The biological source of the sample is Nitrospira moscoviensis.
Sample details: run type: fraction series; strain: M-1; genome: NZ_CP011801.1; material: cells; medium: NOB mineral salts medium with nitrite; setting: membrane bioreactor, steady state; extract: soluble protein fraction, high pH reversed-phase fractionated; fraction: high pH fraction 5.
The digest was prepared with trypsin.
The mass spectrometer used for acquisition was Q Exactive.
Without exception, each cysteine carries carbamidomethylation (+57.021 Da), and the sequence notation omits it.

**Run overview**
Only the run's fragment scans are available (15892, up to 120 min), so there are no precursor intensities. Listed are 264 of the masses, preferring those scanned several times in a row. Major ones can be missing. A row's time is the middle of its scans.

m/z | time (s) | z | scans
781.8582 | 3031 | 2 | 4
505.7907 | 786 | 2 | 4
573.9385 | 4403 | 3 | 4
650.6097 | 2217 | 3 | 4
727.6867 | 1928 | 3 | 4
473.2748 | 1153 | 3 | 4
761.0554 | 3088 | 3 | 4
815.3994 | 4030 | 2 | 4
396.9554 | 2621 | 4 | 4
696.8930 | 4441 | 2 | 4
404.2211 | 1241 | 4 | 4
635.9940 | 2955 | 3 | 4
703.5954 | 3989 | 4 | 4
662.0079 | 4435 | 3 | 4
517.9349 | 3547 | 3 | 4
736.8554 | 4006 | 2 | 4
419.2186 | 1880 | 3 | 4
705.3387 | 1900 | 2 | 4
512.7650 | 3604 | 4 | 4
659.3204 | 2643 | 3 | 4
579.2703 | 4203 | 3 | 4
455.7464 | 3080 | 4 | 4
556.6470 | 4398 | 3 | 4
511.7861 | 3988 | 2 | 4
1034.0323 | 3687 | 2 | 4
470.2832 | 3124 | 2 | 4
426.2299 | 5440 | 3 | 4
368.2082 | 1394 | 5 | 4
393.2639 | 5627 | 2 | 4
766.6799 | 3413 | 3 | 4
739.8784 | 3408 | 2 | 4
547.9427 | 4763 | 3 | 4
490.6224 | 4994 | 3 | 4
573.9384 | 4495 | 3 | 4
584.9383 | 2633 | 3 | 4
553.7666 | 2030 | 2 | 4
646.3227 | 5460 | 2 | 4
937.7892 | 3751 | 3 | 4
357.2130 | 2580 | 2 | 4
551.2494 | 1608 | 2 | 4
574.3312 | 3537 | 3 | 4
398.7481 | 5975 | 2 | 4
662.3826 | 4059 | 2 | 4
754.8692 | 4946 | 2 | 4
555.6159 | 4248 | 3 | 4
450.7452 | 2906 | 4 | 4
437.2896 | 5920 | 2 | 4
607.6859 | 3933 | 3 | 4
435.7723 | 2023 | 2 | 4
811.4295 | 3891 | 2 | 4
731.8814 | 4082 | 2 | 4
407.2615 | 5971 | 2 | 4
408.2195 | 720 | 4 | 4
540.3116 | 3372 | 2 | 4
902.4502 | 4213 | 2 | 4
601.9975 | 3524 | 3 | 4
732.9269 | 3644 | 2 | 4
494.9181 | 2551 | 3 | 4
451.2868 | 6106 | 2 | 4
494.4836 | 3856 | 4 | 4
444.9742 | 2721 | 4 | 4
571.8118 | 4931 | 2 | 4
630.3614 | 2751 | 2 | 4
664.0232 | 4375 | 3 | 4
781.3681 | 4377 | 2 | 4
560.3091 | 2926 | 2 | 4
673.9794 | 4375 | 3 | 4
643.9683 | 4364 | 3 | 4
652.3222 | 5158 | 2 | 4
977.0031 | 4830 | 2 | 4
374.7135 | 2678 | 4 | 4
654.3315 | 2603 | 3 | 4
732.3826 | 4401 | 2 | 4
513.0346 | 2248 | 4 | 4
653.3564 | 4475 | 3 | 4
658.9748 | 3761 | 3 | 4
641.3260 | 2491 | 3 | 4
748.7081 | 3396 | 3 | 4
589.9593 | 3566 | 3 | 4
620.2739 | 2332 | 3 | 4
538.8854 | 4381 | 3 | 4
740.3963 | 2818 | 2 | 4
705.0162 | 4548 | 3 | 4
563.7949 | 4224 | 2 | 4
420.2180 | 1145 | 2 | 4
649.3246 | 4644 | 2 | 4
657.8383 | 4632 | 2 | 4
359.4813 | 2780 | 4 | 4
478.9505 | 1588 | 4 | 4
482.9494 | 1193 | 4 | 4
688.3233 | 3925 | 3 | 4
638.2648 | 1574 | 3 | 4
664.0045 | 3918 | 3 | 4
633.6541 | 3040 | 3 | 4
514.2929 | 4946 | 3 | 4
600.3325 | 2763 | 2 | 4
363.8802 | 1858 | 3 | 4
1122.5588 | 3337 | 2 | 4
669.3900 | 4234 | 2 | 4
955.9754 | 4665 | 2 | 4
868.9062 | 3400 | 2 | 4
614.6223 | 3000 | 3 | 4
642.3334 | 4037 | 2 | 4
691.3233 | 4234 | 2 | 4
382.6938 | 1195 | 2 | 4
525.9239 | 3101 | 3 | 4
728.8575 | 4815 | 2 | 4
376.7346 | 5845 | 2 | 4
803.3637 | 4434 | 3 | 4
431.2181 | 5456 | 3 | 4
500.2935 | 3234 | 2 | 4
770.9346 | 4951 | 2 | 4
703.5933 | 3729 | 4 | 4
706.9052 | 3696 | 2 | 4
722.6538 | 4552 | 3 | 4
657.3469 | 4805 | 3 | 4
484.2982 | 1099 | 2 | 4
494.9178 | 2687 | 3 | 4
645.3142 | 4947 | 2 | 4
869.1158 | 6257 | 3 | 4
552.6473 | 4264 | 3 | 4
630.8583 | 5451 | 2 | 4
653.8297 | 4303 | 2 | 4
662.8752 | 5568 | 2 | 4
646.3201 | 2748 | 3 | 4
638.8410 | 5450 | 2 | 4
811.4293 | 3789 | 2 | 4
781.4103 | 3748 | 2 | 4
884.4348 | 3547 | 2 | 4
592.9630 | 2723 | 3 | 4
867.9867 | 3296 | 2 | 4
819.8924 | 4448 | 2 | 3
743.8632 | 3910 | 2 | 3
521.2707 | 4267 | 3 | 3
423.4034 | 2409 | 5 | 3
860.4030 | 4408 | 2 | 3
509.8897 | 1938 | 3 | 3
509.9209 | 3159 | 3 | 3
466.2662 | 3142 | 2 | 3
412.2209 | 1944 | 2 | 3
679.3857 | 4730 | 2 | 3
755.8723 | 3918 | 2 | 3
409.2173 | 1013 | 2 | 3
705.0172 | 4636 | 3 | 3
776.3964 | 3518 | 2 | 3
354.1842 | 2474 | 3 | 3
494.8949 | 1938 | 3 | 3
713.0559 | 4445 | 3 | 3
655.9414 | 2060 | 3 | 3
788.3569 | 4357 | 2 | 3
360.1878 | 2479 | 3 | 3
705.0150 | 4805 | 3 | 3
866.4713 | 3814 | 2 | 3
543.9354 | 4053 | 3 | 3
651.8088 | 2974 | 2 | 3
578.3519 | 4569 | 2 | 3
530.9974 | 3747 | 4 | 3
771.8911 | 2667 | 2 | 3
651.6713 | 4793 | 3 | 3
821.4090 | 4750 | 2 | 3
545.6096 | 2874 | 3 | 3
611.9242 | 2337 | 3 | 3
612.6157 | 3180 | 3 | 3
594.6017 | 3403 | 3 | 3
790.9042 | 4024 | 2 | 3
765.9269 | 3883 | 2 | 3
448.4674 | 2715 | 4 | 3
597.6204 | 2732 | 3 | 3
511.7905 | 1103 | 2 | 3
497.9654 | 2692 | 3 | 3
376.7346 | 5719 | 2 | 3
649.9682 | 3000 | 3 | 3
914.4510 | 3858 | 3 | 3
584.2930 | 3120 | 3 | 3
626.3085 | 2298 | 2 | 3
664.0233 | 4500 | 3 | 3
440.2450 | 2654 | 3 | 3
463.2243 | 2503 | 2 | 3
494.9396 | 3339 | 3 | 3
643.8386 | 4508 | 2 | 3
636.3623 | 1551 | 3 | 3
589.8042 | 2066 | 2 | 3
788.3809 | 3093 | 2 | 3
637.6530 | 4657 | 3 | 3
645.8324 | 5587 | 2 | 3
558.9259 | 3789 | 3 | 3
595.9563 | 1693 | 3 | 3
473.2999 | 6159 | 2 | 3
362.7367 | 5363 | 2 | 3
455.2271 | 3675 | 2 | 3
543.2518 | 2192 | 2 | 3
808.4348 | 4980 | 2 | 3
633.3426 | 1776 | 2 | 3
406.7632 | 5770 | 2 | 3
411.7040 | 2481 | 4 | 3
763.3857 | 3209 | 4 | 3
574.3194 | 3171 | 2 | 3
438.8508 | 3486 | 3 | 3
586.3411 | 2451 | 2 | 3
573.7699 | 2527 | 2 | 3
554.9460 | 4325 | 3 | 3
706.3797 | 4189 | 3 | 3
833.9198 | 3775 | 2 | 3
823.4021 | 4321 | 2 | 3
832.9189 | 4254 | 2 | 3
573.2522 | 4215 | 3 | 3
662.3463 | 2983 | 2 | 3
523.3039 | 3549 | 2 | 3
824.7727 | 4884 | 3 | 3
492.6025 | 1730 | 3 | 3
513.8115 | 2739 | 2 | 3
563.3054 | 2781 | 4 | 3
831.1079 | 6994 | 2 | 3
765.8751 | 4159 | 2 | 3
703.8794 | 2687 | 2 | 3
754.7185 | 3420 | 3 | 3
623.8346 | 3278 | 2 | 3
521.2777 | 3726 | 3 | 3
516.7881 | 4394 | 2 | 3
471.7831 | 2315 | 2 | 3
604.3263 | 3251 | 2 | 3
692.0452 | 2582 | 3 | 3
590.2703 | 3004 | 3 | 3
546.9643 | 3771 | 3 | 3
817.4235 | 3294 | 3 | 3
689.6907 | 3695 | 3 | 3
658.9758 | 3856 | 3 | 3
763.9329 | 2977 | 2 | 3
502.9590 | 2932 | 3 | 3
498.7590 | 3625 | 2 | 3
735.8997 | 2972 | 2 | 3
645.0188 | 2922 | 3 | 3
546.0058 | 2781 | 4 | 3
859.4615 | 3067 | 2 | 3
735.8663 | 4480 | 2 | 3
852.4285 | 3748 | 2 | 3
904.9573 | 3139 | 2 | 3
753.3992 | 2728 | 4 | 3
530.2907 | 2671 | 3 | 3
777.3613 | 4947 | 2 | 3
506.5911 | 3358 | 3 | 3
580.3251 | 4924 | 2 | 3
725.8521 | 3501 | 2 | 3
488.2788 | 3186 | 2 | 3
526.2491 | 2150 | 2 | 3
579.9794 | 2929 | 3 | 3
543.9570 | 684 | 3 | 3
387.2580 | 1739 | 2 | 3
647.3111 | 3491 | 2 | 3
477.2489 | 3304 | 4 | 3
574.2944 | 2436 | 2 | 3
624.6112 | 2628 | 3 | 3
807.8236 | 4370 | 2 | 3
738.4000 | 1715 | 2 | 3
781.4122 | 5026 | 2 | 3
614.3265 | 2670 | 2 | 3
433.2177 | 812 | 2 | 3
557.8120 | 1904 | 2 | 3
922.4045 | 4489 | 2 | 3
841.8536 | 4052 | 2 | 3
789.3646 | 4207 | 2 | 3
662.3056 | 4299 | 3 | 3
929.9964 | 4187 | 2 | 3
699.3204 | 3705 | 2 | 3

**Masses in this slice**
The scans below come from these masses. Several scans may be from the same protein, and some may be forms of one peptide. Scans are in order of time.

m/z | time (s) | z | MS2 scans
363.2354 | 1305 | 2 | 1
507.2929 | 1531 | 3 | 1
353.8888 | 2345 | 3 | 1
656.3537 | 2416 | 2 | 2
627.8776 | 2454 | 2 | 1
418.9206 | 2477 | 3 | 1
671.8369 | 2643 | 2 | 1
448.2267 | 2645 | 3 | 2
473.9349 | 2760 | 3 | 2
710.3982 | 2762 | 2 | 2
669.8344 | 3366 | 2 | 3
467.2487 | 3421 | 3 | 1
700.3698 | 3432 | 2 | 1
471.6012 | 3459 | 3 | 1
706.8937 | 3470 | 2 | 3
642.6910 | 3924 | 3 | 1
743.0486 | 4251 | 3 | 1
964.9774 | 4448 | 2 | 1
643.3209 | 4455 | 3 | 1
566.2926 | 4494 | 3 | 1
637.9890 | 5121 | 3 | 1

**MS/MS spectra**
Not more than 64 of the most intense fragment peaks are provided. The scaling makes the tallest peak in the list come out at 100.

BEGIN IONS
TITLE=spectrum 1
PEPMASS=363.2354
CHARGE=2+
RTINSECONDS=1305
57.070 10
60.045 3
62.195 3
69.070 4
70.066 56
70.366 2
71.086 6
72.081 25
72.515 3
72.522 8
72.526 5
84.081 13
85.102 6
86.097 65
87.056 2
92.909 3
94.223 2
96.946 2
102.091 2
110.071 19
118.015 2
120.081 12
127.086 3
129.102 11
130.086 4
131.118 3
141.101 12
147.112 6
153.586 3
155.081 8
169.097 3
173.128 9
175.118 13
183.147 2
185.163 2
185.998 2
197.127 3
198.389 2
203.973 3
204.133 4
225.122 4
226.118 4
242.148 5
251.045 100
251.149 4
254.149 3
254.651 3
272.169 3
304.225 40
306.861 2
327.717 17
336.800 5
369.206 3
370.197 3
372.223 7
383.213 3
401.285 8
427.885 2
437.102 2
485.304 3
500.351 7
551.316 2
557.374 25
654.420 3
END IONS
Top hit: APGVIIR (0.95)
From: DNA-directed RNA polymerase subunit beta' (rpoC, A0A0K2G9J9)
Peak identities: 175.118 = y1, 401.285 = y3, 500.351 = y4, 557.374 = y5, 654.420 = y6, 327.717 = y6²⁺, 169.097 = b2, 226.118 = b3, 141.101 = a2, 254.149 = int PGV, 70.066 = immonium P, 72.081 = immonium V, 86.097 = immonium L/I

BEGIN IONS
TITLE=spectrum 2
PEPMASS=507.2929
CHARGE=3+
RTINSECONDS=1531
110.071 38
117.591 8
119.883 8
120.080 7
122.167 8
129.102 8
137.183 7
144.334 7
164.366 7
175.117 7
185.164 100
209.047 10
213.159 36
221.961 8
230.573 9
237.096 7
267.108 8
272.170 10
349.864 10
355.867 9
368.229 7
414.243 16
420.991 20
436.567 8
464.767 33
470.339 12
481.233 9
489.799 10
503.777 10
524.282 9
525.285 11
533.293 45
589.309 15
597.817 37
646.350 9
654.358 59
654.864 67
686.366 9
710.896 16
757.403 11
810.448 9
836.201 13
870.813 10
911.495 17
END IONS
Top hit: VIIEHTGQTLRPR (0.99)
From: DNA-directed RNA polymerase subunit beta' (rpoC, A0A0K2G9J9)
Peak identities: 175.117 = y1, 272.170 = y2, 414.243 = y7²⁺, 464.767 = y8²⁺, 533.293 = y9²⁺, 597.817 = y10²⁺, 654.358 = y11²⁺, 710.896 = y12²⁺, 213.159 = b2, 810.448 = y7-NH3, 911.495 = y8-NH3, 589.309 = y10-NH3²⁺, 185.164 = a2, 267.108 = int EH, 110.071 = immonium H, 654.864 = y11²⁺ 13C

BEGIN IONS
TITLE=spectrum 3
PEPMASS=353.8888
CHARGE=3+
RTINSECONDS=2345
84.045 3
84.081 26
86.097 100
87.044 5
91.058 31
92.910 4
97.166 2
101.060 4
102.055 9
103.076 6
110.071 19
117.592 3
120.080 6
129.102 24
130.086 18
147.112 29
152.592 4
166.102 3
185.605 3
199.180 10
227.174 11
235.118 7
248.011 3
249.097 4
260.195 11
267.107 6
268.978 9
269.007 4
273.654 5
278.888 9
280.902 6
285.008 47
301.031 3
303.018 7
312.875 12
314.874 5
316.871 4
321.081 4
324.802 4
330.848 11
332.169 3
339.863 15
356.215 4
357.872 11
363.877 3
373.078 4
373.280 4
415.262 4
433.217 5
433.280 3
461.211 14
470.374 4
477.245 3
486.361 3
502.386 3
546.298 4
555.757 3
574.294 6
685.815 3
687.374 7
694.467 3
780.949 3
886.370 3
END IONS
Top hit: PPHELILLK (0.99)
From: NADH-quinone oxidoreductase subunit F (nuoF, A0A0K2G7R9)
Peak identities: 147.112 = y1, 260.195 = y2, 373.280 = y3, 486.361 = y4, 433.280 = y7²⁺, 332.169 = b3, 461.211 = b4, 574.294 = b5, 687.374 = b6, 129.102 = y1-H2O, 130.086 = y1-NH3, 433.217 = a4, 546.298 = a5, 356.215 = int ELI, 477.245 = int PHEL, 84.045 = immonium E-H2O, 84.081 = immonium K-NH3, 86.097 = immonium L/I, 102.055 = immonium E, 110.071 = immonium H

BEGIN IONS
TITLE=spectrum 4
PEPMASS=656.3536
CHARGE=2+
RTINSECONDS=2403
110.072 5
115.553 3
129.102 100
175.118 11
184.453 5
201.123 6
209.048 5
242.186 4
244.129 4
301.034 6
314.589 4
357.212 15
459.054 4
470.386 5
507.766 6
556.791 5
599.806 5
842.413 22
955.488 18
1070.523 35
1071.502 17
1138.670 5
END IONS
Top hit: IKDIGFQYATR (0.99)
From: DNA-directed RNA polymerase subunit beta' (rpoC, A0A0K2G9J9)
Peak identities: 175.118 = y1, 842.413 = y7, 955.488 = y8, 1070.523 = y9, 242.186 = b2, 357.212 = b3

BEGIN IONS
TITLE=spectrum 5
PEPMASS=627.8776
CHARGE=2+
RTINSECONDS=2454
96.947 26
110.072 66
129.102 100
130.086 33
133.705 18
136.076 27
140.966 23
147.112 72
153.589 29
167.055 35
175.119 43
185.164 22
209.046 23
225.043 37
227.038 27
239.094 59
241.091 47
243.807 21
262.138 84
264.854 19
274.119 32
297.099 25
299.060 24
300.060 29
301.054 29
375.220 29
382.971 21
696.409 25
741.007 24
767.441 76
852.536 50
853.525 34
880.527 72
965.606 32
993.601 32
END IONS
Top hit: RLQANLAIIDK (0.99)
From: Ribose-phosphate pyrophosphokinase (prsA, A0A0K2G8Y7)
Peak identities: 147.112 = y1, 262.138 = y2, 375.220 = y3, 696.409 = b6, 767.441 = b7, 880.527 = b8, 993.601 = b9, 129.102 = y1-H2O, 130.086 = y1-NH3, 852.536 = a8

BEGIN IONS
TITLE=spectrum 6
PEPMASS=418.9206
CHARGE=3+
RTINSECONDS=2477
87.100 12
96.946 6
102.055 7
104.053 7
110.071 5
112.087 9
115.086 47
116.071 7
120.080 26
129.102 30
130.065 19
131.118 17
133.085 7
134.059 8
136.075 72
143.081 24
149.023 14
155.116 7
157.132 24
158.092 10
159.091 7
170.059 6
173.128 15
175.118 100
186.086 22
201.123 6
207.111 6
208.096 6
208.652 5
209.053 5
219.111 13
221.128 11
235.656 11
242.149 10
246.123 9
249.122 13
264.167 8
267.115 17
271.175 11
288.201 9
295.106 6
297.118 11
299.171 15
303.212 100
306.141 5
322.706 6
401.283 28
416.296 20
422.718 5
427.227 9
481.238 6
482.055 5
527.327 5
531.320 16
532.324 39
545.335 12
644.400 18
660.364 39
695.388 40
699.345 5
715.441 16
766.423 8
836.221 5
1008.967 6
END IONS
Top hit: LQANLAIIDKR (0.98)
From: Ribose-phosphate pyrophosphokinase (prsA, A0A0K2G8Y7)
Peak identities: 175.118 = y1, 303.212 = y2, 531.320 = y4, 644.400 = y5, 322.706 = y5²⁺, 715.441 = y6, 242.149 = b2, 427.227 = b4, 158.092 = y1-NH3, 299.171 = int ANL, 112.087 = immonium R-NH3
Likely also present: AAYMLIR, 2+, precursor 419.23. Ions: 143.081 = b2, 288.201 = y2, 306.141 = b3, 401.283 = y3, 532.324 = y4, 695.388 = y5, 766.423 = y6

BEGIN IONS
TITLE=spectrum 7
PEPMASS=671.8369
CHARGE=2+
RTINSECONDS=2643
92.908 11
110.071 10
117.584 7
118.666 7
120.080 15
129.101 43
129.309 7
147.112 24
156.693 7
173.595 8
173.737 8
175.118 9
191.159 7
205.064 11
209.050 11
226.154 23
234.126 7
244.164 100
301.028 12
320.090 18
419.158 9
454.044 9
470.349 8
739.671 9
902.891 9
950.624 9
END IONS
Top hit: M(+15.99)GDVKEYFIPK (0.99)
From: DNA-directed RNA polymerase subunit beta' (rpoC, A0A0K2G9J9)
Peak identities: 147.112 = y1, 244.164 = y2, 205.064 = b2, 320.090 = b3, 419.158 = b4, 129.101 = y1-H2O, 226.154 = y2-H2O, 120.080 = immonium F

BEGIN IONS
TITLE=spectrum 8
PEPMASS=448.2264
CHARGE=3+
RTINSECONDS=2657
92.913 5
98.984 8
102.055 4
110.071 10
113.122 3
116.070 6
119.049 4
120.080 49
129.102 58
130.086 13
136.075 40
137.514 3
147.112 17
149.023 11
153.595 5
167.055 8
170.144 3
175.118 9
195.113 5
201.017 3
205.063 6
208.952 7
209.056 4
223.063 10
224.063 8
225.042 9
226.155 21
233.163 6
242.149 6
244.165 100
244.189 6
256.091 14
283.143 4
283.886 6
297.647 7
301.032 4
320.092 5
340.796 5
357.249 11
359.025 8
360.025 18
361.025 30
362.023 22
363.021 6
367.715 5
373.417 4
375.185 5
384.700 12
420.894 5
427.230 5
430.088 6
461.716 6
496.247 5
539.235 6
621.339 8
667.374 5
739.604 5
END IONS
The same neutral mass as scan 7, at another charge and at about the same time. Shared peaks include that scan's b2, b3, y1 and y2.
Top hit: M(+15.99)GDVKEYFIPK (0.99)
From: DNA-directed RNA polymerase subunit beta' (rpoC, A0A0K2G9J9)
Peak identities: 147.112 = y1, 244.165 = y2, 357.249 = y3, 667.374 = y5, 205.063 = b2, 320.092 = b3, 129.102 = y1-H2O, 130.086 = y1-NH3, 226.155 = y2-H2O, 256.091 = b3-CH4SO, 102.055 = immonium E, 120.080 = immonium F, 136.075 = immonium Y

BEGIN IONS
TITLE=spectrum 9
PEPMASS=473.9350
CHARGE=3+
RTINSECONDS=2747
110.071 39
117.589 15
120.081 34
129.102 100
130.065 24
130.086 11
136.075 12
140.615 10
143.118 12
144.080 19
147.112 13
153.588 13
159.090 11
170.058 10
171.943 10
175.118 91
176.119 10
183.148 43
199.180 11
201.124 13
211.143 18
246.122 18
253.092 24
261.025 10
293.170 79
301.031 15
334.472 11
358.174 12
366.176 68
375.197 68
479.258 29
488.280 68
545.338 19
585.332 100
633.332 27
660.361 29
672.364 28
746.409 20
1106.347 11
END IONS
Top hit: IDHILATAPLAER (0.99)
From: Exodeoxyribonuclease III (xthA, A0A0K2GJN9)
Peak identities: 175.118 = y1, 375.197 = y3, 488.280 = y4, 585.332 = y5, 293.170 = y5²⁺, 366.176 = b3, 479.258 = b4, 358.174 = y3-NH3, 746.409 = b7-H2O, 201.124 = a2, 183.148 = int PL-CO, 211.143 = int PL, 253.092 = int DH, 110.071 = immonium H

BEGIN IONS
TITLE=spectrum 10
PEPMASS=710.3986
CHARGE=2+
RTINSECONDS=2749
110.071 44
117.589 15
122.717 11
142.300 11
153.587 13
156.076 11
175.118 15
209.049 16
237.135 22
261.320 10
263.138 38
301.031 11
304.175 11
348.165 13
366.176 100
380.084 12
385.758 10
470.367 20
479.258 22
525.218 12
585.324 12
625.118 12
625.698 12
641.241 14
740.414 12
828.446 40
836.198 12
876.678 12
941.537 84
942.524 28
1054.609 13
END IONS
Same neutral mass as scan 9, in a different charge state and at about the same time. The peaks in common include that scan's b3, b4, y1 and y5.
Top hit: IDHILATAPLAER (0.90)
From: Exodeoxyribonuclease III (xthA, A0A0K2GJN9)
Peak identities: 175.118 = y1, 585.324 = y5, 828.446 = y8, 941.537 = y9, 1054.609 = y10, 366.176 = b3, 479.258 = b4, 348.165 = b3-H2O, 110.071 = immonium H

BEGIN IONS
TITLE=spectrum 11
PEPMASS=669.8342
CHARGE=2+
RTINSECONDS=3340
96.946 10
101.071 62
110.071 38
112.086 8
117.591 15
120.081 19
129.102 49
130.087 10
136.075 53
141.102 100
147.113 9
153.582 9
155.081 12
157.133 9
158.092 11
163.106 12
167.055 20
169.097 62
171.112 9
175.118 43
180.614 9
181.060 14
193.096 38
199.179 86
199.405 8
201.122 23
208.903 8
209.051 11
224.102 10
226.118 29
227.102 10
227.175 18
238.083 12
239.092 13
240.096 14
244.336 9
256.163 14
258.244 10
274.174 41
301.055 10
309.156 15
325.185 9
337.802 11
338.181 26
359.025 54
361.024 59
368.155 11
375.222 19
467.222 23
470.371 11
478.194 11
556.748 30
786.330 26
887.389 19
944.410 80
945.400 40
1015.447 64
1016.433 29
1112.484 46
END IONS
Top hit: LIPAGTGFDEYR (0.99)
From: DNA-directed RNA polymerase subunit beta' (rpoC, A0A0K2G9J9)
Peak identities: 175.118 = y1, 338.181 = y2, 467.222 = y3, 786.330 = y6, 887.389 = y7, 944.410 = y8, 1015.447 = y9, 1112.484 = y10, 556.748 = y10²⁺, 227.175 = b2, 158.092 = y1-NH3, 199.179 = a2, 226.118 = int PAG, 112.086 = immonium R-NH3, 120.081 = immonium F, 136.075 = immonium Y

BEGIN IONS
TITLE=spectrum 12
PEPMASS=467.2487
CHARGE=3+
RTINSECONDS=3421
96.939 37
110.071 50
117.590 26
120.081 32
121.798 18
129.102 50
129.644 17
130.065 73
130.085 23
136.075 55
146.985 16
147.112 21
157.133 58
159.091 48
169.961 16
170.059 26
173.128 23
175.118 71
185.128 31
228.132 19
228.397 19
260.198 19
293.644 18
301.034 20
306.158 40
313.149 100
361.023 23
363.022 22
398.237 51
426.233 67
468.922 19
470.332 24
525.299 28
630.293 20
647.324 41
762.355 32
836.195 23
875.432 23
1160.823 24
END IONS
Top hit: PTNIVIDNNLMR (0.99)
From: Antitoxin VapB11 (NITMOv2_3725, A0A0K2GHL0)
Peak identities: 175.118 = y1, 306.158 = y2, 647.324 = y5, 762.355 = y6, 875.432 = y7, 313.149 = b3, 426.233 = b4, 525.299 = b5, 630.293 = y5-NH3, 398.237 = a4

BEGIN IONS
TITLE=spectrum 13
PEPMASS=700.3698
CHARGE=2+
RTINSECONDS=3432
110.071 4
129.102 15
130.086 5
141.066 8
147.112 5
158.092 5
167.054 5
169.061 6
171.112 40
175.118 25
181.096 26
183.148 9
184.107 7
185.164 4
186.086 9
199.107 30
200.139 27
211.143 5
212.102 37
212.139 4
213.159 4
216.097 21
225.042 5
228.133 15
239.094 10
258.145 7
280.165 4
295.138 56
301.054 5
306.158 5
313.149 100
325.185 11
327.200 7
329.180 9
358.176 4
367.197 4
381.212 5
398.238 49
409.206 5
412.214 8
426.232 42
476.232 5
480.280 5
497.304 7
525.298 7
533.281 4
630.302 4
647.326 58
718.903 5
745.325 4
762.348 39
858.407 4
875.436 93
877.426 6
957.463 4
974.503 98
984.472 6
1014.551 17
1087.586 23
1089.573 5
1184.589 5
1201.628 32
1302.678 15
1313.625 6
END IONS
The same neutral mass as scan 12, in a different charge state and at about the same time. Recurring here: that scan's b3, b4, b5, y1, y2, y5, y6 and y7.
Top hit: PTNIVIDNNLMR (0.99)
From: Antitoxin VapB11 (NITMOv2_3725, A0A0K2GHL0)
Peak identities: 175.118 = y1, 306.158 = y2, 533.281 = y4, 647.326 = y5, 762.348 = y6, 875.436 = y7, 974.503 = y8, 1087.586 = y9, 1201.628 = y10, 1302.678 = y11, 199.107 = b2, 313.149 = b3, 426.232 = b4, 525.298 = b5, 158.092 = y1-NH3, 630.302 = y5-NH3, 745.325 = y6-NH3, 858.407 = y7-NH3, 181.096 = b2-H2O, 295.138 = b3-H2O, 409.206 = b4-NH3, 171.112 = a2, 398.238 = a4, 497.304 = a5, 185.164 = int IV-CO, 200.139 = int NI-CO, 213.159 = int IV, 216.097 = int TN, 228.133 = int NI, 327.200 = int NIV, 329.180 = int TNI

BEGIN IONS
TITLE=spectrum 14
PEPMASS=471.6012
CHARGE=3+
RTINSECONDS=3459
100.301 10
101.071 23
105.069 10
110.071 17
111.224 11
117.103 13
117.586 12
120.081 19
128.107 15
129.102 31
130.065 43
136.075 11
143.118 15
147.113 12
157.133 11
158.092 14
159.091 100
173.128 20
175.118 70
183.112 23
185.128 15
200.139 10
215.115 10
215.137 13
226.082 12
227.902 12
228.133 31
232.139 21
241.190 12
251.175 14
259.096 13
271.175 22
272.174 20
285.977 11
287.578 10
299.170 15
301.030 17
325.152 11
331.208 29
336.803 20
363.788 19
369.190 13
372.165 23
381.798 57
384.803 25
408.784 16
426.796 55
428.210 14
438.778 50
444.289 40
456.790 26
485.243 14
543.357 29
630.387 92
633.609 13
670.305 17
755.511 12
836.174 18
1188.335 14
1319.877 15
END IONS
Top hit: VQAENQLSVLVGR (0.90)
From: RND efflux system, outer membrane factor lipoprotein (ttgC, A0A0K2G6B8)
Peak identities: 175.118 = y1, 232.139 = y2, 331.208 = y3, 444.289 = y4, 543.357 = y5, 630.387 = y6, 228.133 = b2, 299.170 = b3, 428.210 = b4, 670.305 = b6, 158.092 = y1-NH3, 215.115 = y2-NH3, 200.139 = a2, 271.175 = a3, 101.071 = immonium Q

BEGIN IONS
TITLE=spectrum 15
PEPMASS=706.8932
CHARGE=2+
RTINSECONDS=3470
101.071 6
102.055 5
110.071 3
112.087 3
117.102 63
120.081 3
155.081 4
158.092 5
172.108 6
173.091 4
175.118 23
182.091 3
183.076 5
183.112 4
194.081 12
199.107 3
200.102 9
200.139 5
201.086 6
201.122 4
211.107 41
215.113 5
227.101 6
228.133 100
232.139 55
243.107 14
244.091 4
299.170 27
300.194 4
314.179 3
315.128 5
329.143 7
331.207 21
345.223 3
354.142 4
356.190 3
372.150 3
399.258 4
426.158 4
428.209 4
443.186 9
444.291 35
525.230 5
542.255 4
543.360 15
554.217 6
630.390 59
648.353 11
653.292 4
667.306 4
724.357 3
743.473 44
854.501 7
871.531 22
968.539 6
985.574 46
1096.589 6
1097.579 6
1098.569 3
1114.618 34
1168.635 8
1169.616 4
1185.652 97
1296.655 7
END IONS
The same neutral mass as scan 14, at another charge and at about the same time. The peaks in common include scan 14's b3, b4, y1, y2, y3, y4, y5 and y6.
Top hit: VQAENQLSVLVGR (0.99)
From: RND efflux system, outer membrane factor lipoprotein (ttgC, A0A0K2G6B8)
Peak identities: 175.118 = y1, 232.139 = y2, 331.207 = y3, 444.291 = y4, 543.360 = y5, 630.390 = y6, 743.473 = y7, 871.531 = y8, 985.574 = y9, 1114.618 = y10, 1185.652 = y11, 228.133 = b2, 299.170 = b3, 428.209 = b4, 542.255 = b5, 158.092 = y1-NH3, 215.113 = y2-NH3, 314.179 = y3-NH3, 854.501 = y8-NH3, 968.539 = y9-NH3, 1097.579 = y10-NH3, 1168.635 = y11-NH3, 648.353 = y12-H2O²⁺, 211.107 = b2-NH3, 525.230 = b5-NH3, 653.292 = b6-NH3, 200.139 = a2, 172.108 = int QA-CO, 173.091 = int AE-CO, 183.076 = int AE-H2O, 183.112 = int LS-H2O, 200.102 = int QA, 201.086 = int AE, 201.122 = int LS, 243.107 = int NQ, 244.091 = int EN, 315.128 = int AEN, 329.143 = int QAE, 354.142 = int ENQ-H2O, 356.190 = int NQL, 372.150 = int ENQ, 399.258 = int SVLV, 443.186 = int QAEN, 101.071 = immonium Q, 102.055 = immonium E, 112.087 = immonium R-NH3

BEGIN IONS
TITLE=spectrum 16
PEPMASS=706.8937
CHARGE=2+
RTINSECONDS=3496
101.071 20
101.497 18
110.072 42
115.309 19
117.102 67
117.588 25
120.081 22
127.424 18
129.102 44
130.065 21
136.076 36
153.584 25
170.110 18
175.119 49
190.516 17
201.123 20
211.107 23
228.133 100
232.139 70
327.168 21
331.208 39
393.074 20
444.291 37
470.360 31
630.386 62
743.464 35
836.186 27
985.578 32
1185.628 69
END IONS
Same precursor as scan 15 and at about the same time. Recurring here: that scan's b2, y1, y2, y3, y4, y6, y7 and y9.
Top hit: VQAENQLSVLVGR (0.99)
From: RND efflux system, outer membrane factor lipoprotein (ttgC, A0A0K2G6B8)
Peak identities: 175.119 = y1, 232.139 = y2, 331.208 = y3, 444.291 = y4, 630.386 = y6, 743.464 = y7, 985.578 = y9, 228.133 = b2, 211.107 = b2-NH3, 201.123 = int LS, 101.071 = immonium Q

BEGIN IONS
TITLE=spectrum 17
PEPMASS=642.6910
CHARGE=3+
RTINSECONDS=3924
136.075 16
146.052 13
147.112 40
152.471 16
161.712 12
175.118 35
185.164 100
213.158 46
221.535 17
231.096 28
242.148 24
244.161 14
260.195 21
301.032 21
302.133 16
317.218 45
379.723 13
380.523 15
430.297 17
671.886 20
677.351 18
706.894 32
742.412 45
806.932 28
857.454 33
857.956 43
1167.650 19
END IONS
Top hit: VLTEAAINGREDNLLGLK (0.90)
From: DNA-directed RNA polymerase subunit beta' (rpoC, A0A0K2G9J9)
Peak identities: 147.112 = y1, 260.195 = y2, 317.218 = y3, 430.297 = y4, 706.894 = y13²⁺, 742.412 = y14²⁺, 806.932 = y15²⁺, 857.454 = y16²⁺, 213.158 = b2, 185.164 = a2, 231.096 = int TE, 302.133 = int TEA, 857.956 = y16²⁺ 13C

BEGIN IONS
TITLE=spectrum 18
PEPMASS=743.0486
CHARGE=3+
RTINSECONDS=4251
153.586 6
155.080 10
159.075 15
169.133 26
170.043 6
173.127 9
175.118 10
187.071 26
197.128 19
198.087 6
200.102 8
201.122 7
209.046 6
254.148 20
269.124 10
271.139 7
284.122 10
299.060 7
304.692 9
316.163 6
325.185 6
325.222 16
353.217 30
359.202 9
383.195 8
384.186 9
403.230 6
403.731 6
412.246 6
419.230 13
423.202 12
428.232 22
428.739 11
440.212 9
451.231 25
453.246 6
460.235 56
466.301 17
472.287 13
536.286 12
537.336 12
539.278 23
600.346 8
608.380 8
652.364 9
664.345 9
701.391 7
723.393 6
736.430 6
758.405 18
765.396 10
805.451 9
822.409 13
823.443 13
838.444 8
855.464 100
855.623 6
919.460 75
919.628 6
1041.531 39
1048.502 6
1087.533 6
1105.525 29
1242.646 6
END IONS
Top hit: GEPVGVIAAQSIGEPGTQLTM(+15.99)R (0.99)
From: DNA-directed RNA polymerase subunit beta' (rpoC, A0A0K2G9J9)
Peak identities: 175.118 = y1, 423.202 = y3, 536.286 = y4, 664.345 = y5, 765.396 = y6, 822.409 = y7, 919.460 = y8, 460.235 = y8²⁺, 1048.502 = y9, 1105.525 = y10, 187.071 = b2, 284.122 = b3, 383.195 = b4, 440.212 = b5, 539.278 = b6, 652.364 = b7, 723.393 = b8, 359.202 = y3-CH4SO, 472.287 = y4-CH4SO, 600.346 = y5-CH4SO, 701.391 = y6-CH4SO, 855.464 = y8-CH4SO, 451.231 = y8-H2O²⁺, 1041.531 = y10-CH4SO, 159.075 = a2, 254.148 = int PVG, 271.139 = int AAQ, 353.217 = int PVGV, 384.186 = int PGTQ, 466.301 = int PVGVI, 537.336 = int PVGVIA

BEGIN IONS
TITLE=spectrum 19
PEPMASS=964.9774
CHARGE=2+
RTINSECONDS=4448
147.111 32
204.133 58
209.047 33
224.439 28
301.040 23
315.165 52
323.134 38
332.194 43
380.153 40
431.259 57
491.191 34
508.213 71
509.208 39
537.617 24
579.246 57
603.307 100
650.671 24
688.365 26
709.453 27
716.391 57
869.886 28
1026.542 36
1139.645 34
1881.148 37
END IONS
Top hit: EGPNQAQIM(+15.99)NIIGDVQGK with an M+1 precursor (0.90)
From: Ribose-phosphate pyrophosphokinase (prsA, A0A0K2G8Y7)
Peak identities: 147.111 = y1, 204.133 = y2, 332.194 = y3, 431.259 = y4, 603.307 = y6, 716.391 = y7, 315.165 = y3-NH3, 1139.645 = y11-CH4SO, 380.153 = b4-H2O, 508.213 = b5-H2O, 579.246 = b6-H2O

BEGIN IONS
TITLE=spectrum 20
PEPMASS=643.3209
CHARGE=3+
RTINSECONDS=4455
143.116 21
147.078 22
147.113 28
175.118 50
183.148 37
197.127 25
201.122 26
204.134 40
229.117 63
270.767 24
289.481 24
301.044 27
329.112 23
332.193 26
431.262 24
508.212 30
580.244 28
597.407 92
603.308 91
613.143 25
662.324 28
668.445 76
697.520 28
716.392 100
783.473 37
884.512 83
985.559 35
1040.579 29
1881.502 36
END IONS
Top hit: EGPNQAQIM(+15.99)NIIGDVQGK (0.90)
From: Ribose-phosphate pyrophosphokinase (prsA, A0A0K2G8Y7)
Peak identities: 147.113 = y1, 204.134 = y2, 332.193 = y3, 431.262 = y4, 603.308 = y6, 716.392 = y7, 508.212 = b5-H2O

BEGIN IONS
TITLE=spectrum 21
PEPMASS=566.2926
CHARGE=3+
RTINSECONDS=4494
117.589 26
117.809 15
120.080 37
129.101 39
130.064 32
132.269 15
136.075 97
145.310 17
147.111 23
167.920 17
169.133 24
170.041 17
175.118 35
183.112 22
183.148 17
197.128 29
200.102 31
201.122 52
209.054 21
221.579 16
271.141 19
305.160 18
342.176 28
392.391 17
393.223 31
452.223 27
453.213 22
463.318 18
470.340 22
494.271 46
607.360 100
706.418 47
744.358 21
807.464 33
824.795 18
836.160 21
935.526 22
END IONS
Top hit: QAAAQYEQTVLTAFR (0.99)
From: RND efflux system, outer membrane factor lipoprotein (ttgC, A0A0K2G6B8)
Peak identities: 175.118 = y1, 393.223 = y3, 494.271 = y4, 607.360 = y5, 706.418 = y6, 807.464 = y7, 935.526 = y8, 200.102 = b2, 271.141 = b3, 342.176 = b4, 305.160 = y2-NH3, 452.223 = b5-H2O, 453.213 = b5-NH3, 183.112 = int TV-H2O, 201.122 = int TV, 120.080 = immonium F, 136.075 = immonium Y

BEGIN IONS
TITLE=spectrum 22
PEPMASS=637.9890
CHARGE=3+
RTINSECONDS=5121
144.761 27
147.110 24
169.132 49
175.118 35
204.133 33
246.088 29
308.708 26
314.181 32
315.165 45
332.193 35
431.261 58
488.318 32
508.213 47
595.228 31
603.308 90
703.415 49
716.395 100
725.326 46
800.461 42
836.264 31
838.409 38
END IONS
Against scan 20, the neutral mass is about 16.00 Da lighter. The peaks in common include scan 20's y1, y2, y3, y4, y6 and y7.
Top hit: EGPNQAQIMNIIGDVQGK (0.90)
From: Ribose-phosphate pyrophosphokinase (prsA, A0A0K2G8Y7)
Peak identities: 147.110 = y1, 204.133 = y2, 332.193 = y3, 431.261 = y4, 603.308 = y6, 716.395 = y7, 725.326 = b7, 838.409 = b8, 314.181 = y3-H2O, 315.165 = y3-NH3, 508.213 = b5-H2O, 246.088 = int MN

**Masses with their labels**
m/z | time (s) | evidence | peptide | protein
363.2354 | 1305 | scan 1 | APGVIIR | rpoC
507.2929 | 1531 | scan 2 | VIIEHTGQTLRPR | rpoC
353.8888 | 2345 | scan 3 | PPHELILLK | nuoF
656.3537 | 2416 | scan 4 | IKDIGFQYATR | rpoC
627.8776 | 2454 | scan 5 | RLQANLAIIDK | prsA
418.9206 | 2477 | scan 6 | LQANLAIIDKR | prsA
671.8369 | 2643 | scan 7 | M(+15.99)GDVKEYFIPK | rpoC
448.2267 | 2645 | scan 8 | M(+15.99)GDVKEYFIPK | rpoC
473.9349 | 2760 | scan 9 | IDHILATAPLAER | xthA
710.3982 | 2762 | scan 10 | IDHILATAPLAER | xthA
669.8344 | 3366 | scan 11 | LIPAGTGFDEYR | rpoC
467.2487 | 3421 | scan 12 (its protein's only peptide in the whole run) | PTNIVIDNNLMR | Antitoxin VapB11 (A0A0K2GHL0) (rests on one peptide)
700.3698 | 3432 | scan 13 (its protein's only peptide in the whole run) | PTNIVIDNNLMR | Antitoxin VapB11 (A0A0K2GHL0) (rests on one peptide)
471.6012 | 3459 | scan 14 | VQAENQLSVLVGR | ttgC
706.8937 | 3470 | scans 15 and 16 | VQAENQLSVLVGR | ttgC
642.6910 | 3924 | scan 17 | VLTEAAINGREDNLLGLK | rpoC
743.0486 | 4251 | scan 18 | GEPVGVIAAQSIGEPGTQLTM(+15.99)R | rpoC
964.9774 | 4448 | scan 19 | EGPNQAQIM(+15.99)NIIGDVQGK with an M+1 precursor | prsA
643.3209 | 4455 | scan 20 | EGPNQAQIM(+15.99)NIIGDVQGK | prsA
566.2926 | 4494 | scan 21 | QAAAQYEQTVLTAFR | ttgC
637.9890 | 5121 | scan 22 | EGPNQAQIMNIIGDVQGK | prsA

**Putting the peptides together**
- Scans 1, 2, 4, 7, 8, 11, 17 and 18: 7 peptides of DNA-directed RNA polymerase subunit beta' (rpoC, A0A0K2G9J9). These scans cover residues 288-294, 612-622, 894-915, 1054-1066, 1171-1181, 1320-1337 and 1345-1356 of its 1395 residues.
- Scans 5, 6, 19, 20 and 22: 3 peptides of Ribose-phosphate pyrophosphokinase (prsA, A0A0K2G8Y7). These scans cover residues 183-194 and 196-213 of its 313 residues.
- Scans 14, 15, 16 and 21: 2 peptides of RND efflux system, outer membrane factor lipoprotein (ttgC, A0A0K2G6B8). These scans cover residues 243-255 and 368-382 of its 478 residues.